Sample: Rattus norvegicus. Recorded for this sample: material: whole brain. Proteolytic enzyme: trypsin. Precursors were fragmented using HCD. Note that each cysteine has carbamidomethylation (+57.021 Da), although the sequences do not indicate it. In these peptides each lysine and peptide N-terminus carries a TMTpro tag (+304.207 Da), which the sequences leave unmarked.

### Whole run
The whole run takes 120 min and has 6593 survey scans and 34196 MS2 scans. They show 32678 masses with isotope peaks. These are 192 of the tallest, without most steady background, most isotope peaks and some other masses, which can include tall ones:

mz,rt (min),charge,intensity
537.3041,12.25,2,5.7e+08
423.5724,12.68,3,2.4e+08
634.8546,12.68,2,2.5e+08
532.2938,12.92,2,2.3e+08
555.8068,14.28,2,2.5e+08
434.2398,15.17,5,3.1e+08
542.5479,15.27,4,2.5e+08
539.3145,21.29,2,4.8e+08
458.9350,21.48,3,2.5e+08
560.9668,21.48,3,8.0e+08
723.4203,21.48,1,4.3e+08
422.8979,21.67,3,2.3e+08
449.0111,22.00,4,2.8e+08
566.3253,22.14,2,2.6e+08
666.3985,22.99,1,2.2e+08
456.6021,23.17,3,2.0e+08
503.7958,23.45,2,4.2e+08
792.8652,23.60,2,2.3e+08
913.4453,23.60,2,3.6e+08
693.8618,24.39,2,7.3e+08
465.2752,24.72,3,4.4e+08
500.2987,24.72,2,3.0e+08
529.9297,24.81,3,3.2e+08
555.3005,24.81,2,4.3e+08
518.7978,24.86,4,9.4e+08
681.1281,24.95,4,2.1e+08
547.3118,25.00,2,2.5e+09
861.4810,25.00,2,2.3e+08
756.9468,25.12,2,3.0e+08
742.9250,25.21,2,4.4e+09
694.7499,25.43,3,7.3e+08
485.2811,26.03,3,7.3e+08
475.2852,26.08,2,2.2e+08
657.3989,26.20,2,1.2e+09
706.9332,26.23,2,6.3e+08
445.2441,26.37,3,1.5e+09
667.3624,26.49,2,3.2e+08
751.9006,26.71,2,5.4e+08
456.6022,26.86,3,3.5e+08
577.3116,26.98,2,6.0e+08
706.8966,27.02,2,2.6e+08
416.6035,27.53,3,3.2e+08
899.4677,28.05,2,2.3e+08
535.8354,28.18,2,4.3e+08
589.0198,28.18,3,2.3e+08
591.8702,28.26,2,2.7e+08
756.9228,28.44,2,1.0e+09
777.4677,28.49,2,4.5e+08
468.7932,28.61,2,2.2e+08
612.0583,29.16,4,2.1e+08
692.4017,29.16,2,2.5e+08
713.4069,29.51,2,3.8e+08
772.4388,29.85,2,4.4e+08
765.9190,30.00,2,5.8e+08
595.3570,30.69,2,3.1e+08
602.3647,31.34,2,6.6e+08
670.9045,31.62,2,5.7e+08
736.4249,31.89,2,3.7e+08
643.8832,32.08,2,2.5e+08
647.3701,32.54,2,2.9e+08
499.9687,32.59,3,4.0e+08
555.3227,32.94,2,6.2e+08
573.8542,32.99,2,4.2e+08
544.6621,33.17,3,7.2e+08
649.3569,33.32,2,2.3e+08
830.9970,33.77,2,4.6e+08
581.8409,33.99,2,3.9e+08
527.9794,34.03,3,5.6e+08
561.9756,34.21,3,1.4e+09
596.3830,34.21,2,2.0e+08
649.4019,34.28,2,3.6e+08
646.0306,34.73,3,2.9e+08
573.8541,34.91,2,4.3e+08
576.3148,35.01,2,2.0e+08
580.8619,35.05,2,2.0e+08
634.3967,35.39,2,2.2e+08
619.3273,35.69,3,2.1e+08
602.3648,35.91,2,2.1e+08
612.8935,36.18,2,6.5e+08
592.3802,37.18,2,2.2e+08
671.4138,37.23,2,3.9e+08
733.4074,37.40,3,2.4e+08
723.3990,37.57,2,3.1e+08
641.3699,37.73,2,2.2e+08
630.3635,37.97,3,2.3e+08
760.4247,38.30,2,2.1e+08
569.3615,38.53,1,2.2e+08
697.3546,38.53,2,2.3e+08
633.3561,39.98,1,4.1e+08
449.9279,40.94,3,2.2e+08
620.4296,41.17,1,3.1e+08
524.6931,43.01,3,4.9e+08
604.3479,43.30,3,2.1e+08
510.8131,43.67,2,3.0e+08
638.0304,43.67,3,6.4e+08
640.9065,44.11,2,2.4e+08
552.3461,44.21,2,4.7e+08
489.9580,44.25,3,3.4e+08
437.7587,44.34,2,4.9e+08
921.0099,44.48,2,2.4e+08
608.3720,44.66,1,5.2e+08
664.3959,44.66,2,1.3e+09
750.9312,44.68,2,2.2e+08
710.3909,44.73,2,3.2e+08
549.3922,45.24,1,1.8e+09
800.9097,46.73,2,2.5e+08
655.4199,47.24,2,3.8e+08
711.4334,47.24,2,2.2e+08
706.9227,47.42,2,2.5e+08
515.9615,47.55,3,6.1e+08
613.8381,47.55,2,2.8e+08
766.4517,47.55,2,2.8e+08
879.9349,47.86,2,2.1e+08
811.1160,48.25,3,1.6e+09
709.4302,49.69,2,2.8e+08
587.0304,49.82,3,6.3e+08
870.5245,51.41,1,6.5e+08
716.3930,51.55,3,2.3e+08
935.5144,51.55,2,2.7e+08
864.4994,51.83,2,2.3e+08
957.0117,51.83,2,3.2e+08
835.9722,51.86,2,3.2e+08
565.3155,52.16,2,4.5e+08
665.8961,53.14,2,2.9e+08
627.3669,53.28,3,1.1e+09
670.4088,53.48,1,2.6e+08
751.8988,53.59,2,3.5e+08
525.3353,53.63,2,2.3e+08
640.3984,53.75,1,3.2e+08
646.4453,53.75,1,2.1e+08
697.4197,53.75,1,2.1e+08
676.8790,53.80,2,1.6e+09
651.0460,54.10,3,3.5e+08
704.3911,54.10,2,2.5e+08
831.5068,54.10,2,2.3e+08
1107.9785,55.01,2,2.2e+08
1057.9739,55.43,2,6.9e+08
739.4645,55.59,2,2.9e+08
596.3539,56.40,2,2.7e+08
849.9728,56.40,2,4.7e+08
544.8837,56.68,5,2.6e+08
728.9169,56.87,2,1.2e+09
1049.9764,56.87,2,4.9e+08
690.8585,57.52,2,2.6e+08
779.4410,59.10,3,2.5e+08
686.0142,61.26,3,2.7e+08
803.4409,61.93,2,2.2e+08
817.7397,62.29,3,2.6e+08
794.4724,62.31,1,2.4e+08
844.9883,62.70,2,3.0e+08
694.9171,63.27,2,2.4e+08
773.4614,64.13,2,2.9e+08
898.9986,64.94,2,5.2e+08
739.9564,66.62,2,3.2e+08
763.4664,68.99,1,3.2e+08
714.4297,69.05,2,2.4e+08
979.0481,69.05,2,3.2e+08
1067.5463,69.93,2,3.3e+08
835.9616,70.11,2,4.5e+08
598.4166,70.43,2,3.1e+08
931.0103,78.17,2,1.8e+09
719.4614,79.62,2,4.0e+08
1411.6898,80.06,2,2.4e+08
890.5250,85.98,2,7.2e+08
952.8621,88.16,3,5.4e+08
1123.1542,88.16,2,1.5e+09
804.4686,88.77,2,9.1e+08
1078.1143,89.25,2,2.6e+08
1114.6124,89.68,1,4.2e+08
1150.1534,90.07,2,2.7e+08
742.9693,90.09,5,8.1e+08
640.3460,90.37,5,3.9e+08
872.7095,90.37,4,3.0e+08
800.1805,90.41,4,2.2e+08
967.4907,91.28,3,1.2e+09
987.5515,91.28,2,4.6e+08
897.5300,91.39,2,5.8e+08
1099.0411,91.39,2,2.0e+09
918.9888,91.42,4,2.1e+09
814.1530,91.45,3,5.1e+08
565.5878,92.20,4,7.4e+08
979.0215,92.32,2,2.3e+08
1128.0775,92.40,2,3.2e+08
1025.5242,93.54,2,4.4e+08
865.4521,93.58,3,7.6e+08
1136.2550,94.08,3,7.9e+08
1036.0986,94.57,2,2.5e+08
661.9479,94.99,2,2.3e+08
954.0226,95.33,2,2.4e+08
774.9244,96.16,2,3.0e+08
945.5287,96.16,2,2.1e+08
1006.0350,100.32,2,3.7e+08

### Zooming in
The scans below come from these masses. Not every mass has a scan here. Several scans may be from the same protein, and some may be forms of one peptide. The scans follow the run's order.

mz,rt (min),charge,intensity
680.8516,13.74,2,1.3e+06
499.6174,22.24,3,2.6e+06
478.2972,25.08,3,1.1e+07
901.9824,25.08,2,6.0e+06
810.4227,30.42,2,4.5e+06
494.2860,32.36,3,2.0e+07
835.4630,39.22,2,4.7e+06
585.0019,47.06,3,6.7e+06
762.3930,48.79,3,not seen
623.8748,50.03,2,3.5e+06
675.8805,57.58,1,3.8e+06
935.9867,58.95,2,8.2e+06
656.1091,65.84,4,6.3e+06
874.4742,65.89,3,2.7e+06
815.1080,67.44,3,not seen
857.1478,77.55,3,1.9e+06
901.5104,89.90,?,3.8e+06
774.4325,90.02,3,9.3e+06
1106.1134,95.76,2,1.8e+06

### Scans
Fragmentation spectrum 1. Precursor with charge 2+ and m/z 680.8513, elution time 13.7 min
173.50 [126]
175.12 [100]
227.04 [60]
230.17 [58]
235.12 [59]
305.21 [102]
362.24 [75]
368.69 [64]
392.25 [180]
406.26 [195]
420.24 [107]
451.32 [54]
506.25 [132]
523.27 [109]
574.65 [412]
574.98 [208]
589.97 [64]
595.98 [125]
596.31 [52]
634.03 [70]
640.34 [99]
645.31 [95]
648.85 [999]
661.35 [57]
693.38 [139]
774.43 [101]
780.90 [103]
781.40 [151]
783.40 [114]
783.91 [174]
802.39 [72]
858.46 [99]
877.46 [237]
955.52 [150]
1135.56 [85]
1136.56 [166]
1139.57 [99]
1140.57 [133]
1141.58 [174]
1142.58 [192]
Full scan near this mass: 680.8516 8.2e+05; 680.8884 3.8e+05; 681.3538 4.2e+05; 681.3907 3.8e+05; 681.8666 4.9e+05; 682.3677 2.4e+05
Putative peptide: DM[Oxidation]TGLPHNR (prob. 0.90)
Protein: Arf-GAP domain and FG repeat-containing protein 1 (Agfg1, Q4KLH5)
Explained peaks:
y1 175.12
intact tag 305.21
a1 392.25
b1 420.24
y4-NH3 506.25
y4 523.27
a3 640.34
precursor-CH4SO++ 648.85
b4-CH4SO 661.35
y6 693.38
b5-CH4SO 774.43
y8-CH4SO 877.46

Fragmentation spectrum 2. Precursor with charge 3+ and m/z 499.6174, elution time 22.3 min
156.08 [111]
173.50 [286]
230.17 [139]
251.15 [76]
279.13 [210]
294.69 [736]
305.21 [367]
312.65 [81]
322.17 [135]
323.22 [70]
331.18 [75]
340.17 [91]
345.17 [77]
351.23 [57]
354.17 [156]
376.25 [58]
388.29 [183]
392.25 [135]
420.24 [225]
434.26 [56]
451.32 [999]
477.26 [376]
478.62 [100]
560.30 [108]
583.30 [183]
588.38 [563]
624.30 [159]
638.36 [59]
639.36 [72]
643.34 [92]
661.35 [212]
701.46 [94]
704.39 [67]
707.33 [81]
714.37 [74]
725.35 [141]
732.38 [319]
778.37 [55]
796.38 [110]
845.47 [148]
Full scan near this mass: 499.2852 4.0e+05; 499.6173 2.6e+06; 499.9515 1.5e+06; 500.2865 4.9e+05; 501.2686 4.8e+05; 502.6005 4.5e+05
Putative peptide: DGM[Oxidation]TALHK (prob. 0.99)
Protein: SH3 and multiple ankyrin repeat domains protein 1 (Shank1, Q9WV48) (or a close relative)
Explained peaks:
int LH 251.15
y2++ 294.69
intact tag 305.21
y3++ 351.23
a1 392.25
b1 420.24
y1 451.32
b2 477.26
b3-CH4SO 560.30
y2 588.38
b3 624.30
b4-CH4SO 661.35
y3 701.46
b4-H2O 707.33
b4 725.35
b5-CH4SO 732.38
b5-H2O 778.37
b5 796.38
b6-CH4SO 845.47

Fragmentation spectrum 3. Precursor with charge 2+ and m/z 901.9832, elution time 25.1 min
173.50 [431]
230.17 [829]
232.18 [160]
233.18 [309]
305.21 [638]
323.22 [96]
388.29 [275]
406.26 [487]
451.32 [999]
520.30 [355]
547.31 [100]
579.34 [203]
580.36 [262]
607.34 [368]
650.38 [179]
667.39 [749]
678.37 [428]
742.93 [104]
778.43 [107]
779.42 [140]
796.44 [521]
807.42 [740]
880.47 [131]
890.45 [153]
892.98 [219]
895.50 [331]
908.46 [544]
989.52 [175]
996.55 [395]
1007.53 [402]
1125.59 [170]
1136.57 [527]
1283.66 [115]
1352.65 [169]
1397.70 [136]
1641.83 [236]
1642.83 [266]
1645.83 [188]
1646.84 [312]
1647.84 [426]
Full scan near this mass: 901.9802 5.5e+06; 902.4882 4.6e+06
Putative peptide: TNSAETVESEK (prob. 0.99)
Protein: Ubiquitin carboxyl-terminal hydrolase MINDY-1 (Mindy1, Q5BJQ2)
Explained peaks:
intact tag 305.21
b1 406.26
y1 451.32
b2 520.30
a3 579.34
y2 580.36
b3 607.34
a4 650.38
y3 667.39
b4 678.37
y4-H2O 778.43
a5 779.42
y4 796.44
b5 807.42
a6 880.47
b6-H2O 890.45
precursor-H2O++ 892.98
y5 895.50
b6 908.46
b7-H2O 989.52
y6 996.55
b7 1007.53
y7 1125.59
b8 1136.57
y9 1283.66
b10 1352.65
y10 1397.70

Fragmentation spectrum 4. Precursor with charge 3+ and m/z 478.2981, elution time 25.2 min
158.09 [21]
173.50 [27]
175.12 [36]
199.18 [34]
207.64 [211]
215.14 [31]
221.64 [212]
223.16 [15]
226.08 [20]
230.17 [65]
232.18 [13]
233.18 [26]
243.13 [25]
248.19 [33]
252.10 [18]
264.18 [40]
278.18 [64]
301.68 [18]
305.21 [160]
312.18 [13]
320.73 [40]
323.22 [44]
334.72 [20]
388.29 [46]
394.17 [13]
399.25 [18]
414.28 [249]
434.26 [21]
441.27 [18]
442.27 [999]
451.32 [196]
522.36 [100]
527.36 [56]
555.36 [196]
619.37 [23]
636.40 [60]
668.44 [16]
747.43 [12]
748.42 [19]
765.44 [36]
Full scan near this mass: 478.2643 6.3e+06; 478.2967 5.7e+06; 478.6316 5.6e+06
Putative peptide: HIIENAK (prob. 0.85); HLLENAK (prob. 0.10)
I/L variants: identical fragment masses.
Protein: SWI/SNF-related matrix-associated actin-dependent regulator of chromatin subfamily A member 4 (Smarca4, Q8K1P7) (or a close relative)
Explained peaks (best match):
int IE-CO 215.14
b1++ 221.64
int IE 243.13
b2++ 278.18
intact tag 305.21
b3++ 334.72
b4++ 399.25
a1 414.28
b1 442.27
y1 451.32
y2 522.36
a2 527.36
b2 555.36
y3-NH3 619.37
y3 636.40
b3 668.44
y4-H2O 747.43
y4-NH3 748.42
y4 765.44

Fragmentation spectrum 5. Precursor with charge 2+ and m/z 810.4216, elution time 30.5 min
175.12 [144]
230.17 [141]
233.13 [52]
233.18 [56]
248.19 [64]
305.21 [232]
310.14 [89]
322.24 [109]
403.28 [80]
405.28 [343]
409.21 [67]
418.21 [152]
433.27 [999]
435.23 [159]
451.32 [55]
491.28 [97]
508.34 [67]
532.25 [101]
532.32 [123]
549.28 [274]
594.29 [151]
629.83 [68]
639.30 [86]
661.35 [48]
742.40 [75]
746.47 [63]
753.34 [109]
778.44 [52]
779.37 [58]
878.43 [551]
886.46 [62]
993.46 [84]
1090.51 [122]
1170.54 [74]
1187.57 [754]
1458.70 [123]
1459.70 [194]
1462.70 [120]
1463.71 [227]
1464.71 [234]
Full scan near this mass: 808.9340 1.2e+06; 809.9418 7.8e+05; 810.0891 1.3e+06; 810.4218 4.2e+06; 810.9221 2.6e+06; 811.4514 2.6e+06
Putative peptide: QPPDVTENPYR (prob. 0.99)
Protein: CWF19-like protein 1 (Cwf19l1, A6JHE9)
Explained peaks:
y1 175.12
intact tag 305.21
int PPD 310.14
a1 405.28
int PPDV 409.21
y3-NH3 418.21
b1 433.27
y3 435.23
y4-NH3 532.25
y4 549.28
y10++ 594.29
int PPDVTE 639.30
b4 742.40
y6 779.37
y7 878.43
y8 993.46
y9 1090.51
y10-NH3 1170.54
y10 1187.57

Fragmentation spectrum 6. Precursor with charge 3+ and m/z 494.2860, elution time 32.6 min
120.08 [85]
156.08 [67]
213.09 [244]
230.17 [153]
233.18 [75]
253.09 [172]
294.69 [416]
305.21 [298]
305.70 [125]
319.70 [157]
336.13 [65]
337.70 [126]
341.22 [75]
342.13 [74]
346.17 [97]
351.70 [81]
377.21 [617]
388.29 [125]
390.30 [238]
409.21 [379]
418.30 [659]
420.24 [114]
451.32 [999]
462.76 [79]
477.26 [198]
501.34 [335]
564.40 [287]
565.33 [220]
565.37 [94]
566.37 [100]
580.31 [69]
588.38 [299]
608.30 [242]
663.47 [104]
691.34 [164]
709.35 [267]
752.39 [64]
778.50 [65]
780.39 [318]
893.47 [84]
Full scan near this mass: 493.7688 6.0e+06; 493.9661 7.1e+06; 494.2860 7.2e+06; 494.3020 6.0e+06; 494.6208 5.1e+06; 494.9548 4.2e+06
Relative to scan 2, this peptide measures about 15.99 Da lighter. Recurring here: that scan's b1, b2, y1, y2 and y2++. Moved by the same mass: scan 2's b3 to 608.30, b4 to 709.35, b5 to 780.39.
Putative peptide: DGMTALHK (prob. 0.99)
Protein: SH3 and multiple ankyrin repeat domains protein 1 (Shank1, Q9WV48) (or a close relative)
Explained peaks:
y2++ 294.69
intact tag 305.21
b1 420.24
y1 451.32
b2 477.26
a3 580.31
y2 588.38
b3 608.30
b4-H2O 691.34
b4 709.35
a5 752.39
b5 780.39
b6 893.47

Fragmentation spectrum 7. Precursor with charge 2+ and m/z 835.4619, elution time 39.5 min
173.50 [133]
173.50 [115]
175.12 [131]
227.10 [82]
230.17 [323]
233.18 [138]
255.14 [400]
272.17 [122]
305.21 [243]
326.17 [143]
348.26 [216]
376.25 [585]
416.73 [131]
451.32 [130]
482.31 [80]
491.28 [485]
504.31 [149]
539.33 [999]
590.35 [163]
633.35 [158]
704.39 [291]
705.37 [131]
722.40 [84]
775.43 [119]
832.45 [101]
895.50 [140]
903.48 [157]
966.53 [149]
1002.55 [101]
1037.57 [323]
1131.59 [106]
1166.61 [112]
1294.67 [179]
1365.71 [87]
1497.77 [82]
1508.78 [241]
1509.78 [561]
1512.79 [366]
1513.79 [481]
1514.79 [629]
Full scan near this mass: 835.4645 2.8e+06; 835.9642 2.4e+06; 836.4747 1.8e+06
Putative peptide: AQEAAGAVEGPLPR (prob. 0.99)
Protein: Spectrin, beta, non-erythrocytic 4 (Sptbn4, A0A0G2K677)
Explained peaks:
y1 175.12
y2-NH3 255.14
y2 272.17
intact tag 305.21
a1 348.26
b1 376.25
y4 482.31
b2 504.31
y5 539.33
b3 633.35
b4 704.39
b5 775.43
b6 832.45
y9 895.50
b7 903.48
y10 966.53
b8 1002.55
y11 1037.57
b9 1131.59
y12 1166.61
y13 1294.67

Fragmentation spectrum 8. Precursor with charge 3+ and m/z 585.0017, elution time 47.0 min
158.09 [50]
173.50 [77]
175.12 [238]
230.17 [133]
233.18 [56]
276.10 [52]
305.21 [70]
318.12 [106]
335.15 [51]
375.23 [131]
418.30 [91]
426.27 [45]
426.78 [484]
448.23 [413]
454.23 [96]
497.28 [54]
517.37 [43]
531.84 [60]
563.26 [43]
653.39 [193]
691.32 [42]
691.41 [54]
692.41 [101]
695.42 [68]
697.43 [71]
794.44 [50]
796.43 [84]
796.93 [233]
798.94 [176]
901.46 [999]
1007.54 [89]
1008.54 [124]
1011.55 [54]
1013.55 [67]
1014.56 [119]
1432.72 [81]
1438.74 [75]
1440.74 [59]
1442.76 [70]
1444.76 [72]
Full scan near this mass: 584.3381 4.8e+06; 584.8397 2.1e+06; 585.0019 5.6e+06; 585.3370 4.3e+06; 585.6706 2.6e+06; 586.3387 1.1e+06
Putative peptide: KDPLQDICR (prob. 0.99)
Protein: RCG40012, isoform CRA_a (Pgm2l1, A6I6M0)
Explained peaks:
y1-NH3 158.09
y1 175.12
intact tag 305.21
y2-NH3 318.12
y2 335.15
b2++ 426.78
y3 448.23
int DPLQ 454.23
b4++ 531.84
y4 563.26
b6++ 653.39
y5 691.32
y7 901.46

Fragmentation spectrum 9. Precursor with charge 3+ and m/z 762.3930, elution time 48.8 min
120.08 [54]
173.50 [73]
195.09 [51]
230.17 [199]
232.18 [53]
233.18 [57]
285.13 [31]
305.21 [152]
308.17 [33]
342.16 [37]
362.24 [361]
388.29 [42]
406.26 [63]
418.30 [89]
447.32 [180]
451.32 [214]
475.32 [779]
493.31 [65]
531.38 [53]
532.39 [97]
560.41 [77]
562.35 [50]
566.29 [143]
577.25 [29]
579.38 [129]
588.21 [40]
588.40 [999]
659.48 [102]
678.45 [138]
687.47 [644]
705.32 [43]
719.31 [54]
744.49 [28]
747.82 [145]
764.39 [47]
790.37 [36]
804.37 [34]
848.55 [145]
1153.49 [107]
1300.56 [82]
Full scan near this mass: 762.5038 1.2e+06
Putative peptide: TCPTCNDFHGLVQK (prob. 0.99)
Protein: Protein kinase C-binding protein NELL2 (Nell2, Q62918)
Explained peaks:
imm(F) 120.08
intact tag 305.21
int HGL 308.17
int FHG 342.16
b1 406.26
y1 451.32
y6++ 493.31
y2-NH3 562.35
b2 566.29
y2 579.38
int PTCND 588.21
y3 678.45
b9++ 719.31
b10++ 747.82
b4 764.39
b11++ 804.37
y5 848.55
b7 1153.49
b8 1300.56

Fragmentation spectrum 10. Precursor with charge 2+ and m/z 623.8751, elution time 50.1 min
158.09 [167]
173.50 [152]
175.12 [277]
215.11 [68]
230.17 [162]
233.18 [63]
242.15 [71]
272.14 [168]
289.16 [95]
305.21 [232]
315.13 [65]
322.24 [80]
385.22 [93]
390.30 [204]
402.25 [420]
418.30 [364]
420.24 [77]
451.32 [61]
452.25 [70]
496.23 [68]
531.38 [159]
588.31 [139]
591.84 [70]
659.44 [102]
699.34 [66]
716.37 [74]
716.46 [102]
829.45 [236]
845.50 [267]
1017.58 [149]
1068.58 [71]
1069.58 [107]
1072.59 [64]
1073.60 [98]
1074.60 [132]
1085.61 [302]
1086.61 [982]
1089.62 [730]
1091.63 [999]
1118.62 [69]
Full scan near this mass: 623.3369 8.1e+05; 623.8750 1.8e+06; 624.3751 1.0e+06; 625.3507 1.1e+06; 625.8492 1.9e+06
Putative peptide: ILQGELGGR (prob. 0.99)
Protein: Spectrin, beta, non-erythrocytic 4 (Sptbn4, A0A0G2K677)
Explained peaks:
y1-NH3 158.09
y1 175.12
y2-NH3 215.11
y3-NH3 272.14
y3 289.16
intact tag 305.21
int QGE 315.13
y4-NH3 385.22
a1 390.30
y4 402.25
b1 418.30
b2 531.38
y6 588.31
b3 659.44
y7-NH3 699.34
y7 716.37
b4 716.46
y8 829.45
b5 845.50

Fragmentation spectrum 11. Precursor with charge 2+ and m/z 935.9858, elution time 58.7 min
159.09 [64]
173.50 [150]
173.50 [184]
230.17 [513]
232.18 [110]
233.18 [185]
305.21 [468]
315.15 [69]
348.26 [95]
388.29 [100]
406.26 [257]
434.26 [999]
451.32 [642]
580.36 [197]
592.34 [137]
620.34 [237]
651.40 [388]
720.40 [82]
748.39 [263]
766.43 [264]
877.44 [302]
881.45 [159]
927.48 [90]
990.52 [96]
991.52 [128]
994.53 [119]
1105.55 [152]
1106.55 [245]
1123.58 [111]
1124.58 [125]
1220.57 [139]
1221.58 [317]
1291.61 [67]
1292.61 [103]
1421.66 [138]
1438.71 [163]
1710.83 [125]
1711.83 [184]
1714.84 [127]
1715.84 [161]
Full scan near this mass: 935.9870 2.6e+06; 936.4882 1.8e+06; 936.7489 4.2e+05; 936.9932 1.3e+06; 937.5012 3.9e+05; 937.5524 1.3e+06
Putative peptide: EWQELDDAEK (prob. 0.99)
Protein: 26S proteasome non-ATPase regulatory subunit 2 (Psmd2, Q4FZT9)
Explained peaks:
imm(W) 159.09
intact tag 305.21
int WQ 315.15
a1 406.26
b1 434.26
y1 451.32
y2 580.36
a2 592.34
b2 620.34
y3 651.40
a3 720.40
b3 748.39
y4 766.43
b4 877.44
y5 881.45
precursor-NH3++ 927.48
b5 990.52
y6 994.53
b6 1105.55
y7-NH3 1106.55
y7 1123.58
y7 iso1 1124.58
b7 1220.57
b8 1291.61
b8 iso1 1292.61

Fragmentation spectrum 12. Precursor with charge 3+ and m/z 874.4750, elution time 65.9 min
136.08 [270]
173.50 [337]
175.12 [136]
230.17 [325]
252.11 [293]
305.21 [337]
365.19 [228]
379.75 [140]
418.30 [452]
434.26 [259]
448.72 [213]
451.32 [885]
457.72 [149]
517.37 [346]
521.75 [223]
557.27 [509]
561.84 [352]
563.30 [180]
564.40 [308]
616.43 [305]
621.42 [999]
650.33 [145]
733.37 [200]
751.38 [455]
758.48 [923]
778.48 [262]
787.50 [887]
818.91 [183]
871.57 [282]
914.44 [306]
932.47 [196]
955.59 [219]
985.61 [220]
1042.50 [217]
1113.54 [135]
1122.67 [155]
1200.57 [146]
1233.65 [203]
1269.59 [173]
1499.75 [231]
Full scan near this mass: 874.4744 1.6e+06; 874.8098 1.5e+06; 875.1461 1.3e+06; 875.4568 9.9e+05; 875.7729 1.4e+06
Putative peptide: EESTYQASSVLHNIHGLK (prob. 0.99)
Protein: Inactive dipeptidyl peptidase 10 (Dpp10, Q6Q629)
Explained peaks:
imm(Y) 136.08
int HN 252.11
intact tag 305.21
int LHN 365.19
y4++ 379.75
b1 434.26
y1 451.32
y7++ 561.84
b2 563.30
y2 564.40
y3 621.42
b3 650.33
b4-H2O 733.37
b4 751.38
y4 758.48
b12++ 818.91
y5 871.57
b5 914.44
b14++ 932.47
y6 985.61
b6 1042.50
b7 1113.54
y7 1122.67
b8 1200.57
b9-H2O 1269.59
b11 1499.75

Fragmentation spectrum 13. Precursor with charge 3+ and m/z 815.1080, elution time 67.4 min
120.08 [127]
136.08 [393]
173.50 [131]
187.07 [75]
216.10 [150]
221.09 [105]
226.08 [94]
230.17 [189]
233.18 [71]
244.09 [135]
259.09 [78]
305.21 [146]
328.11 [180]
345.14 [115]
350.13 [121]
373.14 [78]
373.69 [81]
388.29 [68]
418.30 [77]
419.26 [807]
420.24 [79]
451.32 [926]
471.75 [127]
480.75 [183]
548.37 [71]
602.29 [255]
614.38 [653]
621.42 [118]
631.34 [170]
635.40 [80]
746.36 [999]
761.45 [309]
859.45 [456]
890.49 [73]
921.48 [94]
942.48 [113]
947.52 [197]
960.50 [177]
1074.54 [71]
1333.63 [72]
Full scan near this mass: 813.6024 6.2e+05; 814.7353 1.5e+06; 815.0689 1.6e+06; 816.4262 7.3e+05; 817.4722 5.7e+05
Putative peptide: DVSSVEVLM[Oxidation]NYHQGLK (prob. 0.90)
Protein: Spectrin, beta, non-erythrocytic 4 (Sptbn4, A0A0G2K677)
Explained peaks:
imm(Y) 136.08
intact tag 305.21
b1 420.24
y1 451.32
y3 621.42
b6 921.48

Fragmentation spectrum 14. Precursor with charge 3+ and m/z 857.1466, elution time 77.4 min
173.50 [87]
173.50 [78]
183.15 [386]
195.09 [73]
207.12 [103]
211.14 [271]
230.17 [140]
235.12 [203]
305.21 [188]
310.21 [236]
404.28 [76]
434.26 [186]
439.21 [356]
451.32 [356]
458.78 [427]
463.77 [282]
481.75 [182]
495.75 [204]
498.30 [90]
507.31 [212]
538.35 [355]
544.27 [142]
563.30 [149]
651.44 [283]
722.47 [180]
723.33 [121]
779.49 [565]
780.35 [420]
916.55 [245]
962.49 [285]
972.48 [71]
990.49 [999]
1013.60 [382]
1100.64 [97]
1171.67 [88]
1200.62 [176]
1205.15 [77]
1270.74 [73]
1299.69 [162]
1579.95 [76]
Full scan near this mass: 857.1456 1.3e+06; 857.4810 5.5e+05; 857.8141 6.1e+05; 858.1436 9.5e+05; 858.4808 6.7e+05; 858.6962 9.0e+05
Putative peptide: EECGPLPIVVASPHGALSK (prob. 0.99)
Protein: Small ribosomal subunit protein uS5m (Mrps5, D3ZYT2)
Explained peaks:
int PL-CO 183.15
int HG 195.09
int PH-CO 207.12
int PL 211.14
int PH 235.12
intact tag 305.21
int PIV 310.21
b1 434.26
y1 451.32
y6++ 458.78
y7-H2O++ 498.30
y7++ 507.31
y2 538.35
b2 563.30
y3 651.44
y4 722.47
b3 723.33
y5 779.49
b4 780.35
y6 916.55
a6 962.49
b6-H2O 972.48
b6 990.49
y7 1013.60
y8 1100.64
y9 1171.67
b8 1200.62
y10 1270.74
b9 1299.69
y13 1579.95

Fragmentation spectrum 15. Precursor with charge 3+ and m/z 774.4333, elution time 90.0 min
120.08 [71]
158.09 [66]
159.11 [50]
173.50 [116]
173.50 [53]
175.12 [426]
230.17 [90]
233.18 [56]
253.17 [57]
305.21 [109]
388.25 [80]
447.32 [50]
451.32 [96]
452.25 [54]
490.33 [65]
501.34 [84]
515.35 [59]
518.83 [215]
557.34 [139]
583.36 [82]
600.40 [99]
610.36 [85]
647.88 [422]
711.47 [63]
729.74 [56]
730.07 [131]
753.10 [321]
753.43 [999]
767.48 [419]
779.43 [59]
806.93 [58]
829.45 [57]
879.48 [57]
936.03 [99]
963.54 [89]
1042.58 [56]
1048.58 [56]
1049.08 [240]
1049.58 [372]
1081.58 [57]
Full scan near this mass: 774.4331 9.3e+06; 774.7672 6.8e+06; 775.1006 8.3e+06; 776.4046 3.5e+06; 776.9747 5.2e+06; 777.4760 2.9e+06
Putative peptide: M[Oxidation]LVTFDEELRPLPVSVR (prob. 0.99)
Protein: 26S proteasome non-ATPase regulatory subunit 2 (Psmd2, Q4FZT9)
Explained peaks:
imm(F) 120.08
y1-NH3 158.09
y1 175.12
intact tag 305.21
b1 452.25
b2-CH4SO 501.34
y9++ 518.83
y5 557.34
y10++ 583.36
b3-CH4SO 600.40
y11++ 647.88
precursor-CH4SO+++ 753.10
y7 767.48
y14++ 829.45
b6-CH4SO 963.54

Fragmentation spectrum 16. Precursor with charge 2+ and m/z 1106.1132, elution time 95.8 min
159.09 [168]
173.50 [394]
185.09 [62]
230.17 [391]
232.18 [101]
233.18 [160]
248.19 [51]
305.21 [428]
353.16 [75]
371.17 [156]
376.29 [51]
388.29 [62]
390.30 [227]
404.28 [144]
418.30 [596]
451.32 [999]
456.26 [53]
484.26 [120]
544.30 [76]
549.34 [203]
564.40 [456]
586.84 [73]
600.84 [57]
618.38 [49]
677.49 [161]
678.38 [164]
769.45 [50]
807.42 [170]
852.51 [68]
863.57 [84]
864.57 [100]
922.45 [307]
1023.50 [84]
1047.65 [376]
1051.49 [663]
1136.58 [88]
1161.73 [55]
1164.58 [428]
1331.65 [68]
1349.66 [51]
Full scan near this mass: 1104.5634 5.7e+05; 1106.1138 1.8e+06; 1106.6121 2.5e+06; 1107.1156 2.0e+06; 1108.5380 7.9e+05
Putative peptide: LMEEDELPSWIIK (prob. 0.99)
Protein: SWI/SNF-related matrix-associated actin-dependent regulator of chromatin subfamily A member 4 (Smarca4, Q8K1P7)
Explained peaks:
imm(W) 159.09
int PS 185.09
intact tag 305.21
int PSW-H2O 353.16
int PSW 371.17
a1 390.30
b1 418.30
y1 451.32
int LPSW 484.26
b2 549.34
y2 564.40
y3 677.49
b3 678.38
b4 807.42
y4 863.57
b5 922.45
a6 1023.50
y6 1047.65
b6 1051.49
a7 1136.58
b7 1164.58

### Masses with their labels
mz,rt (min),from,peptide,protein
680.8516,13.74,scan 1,DM[Oxidation]TGLPHNR,Agfg1
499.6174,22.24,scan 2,DGM[Oxidation]TALHK,Shank1 (or a close relative)
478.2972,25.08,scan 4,HIIENAK,Smarca4 (or a close relative)
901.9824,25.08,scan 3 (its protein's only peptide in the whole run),TNSAETVESEK,Mindy1 (rests on one peptide)
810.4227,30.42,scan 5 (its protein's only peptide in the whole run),QPPDVTENPYR,Cwf19l1 (rests on one peptide)
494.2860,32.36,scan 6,DGMTALHK,Shank1 (or a close relative)
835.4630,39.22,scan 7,AQEAAGAVEGPLPR,Sptbn4
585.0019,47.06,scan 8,KDPLQDICR,Pgm2l1
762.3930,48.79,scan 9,TCPTCNDFHGLVQK,Nell2
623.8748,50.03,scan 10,ILQGELGGR,Sptbn4
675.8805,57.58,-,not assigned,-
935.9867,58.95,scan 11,EWQELDDAEK,Psmd2
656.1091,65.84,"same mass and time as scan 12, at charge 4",EESTYQASSVLHNIHGLK,Dpp10
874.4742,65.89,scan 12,EESTYQASSVLHNIHGLK,Dpp10
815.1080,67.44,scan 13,DVSSVEVLM[Oxidation]NYHQGLK,Sptbn4
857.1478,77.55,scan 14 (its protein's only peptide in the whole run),EECGPLPIVVASPHGALSK,Mrps5 (rests on one peptide)
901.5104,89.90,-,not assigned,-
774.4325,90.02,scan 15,M[Oxidation]LVTFDEELRPLPVSVR,Psmd2
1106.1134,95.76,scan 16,LMEEDELPSWIIK,Smarca4

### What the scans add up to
- Scans 4 and 16: 2 peptides of SWI/SNF-related matrix-associated actin-dependent regulator of chromatin subfamily A member 4 (Smarca4, Q8K1P7). These scans cover residues 705-711 and 1304-1316 of its 1613 residues. 1 of the peptides could also come from a close relative.
- Scans 7, 10 and 13: 3 peptides of Spectrin, beta, non-erythrocytic 4 (Sptbn4, A0A0G2K677). These scans cover residues 747-755, 1151-1164 and 2017-2032 of its 2609 residues.
- Scans 11 and 15: 2 peptides of 26S proteasome non-ATPase regulatory subunit 2 (Psmd2, Q4FZT9). These scans cover residues 169-178 and 829-845 of its 908 residues.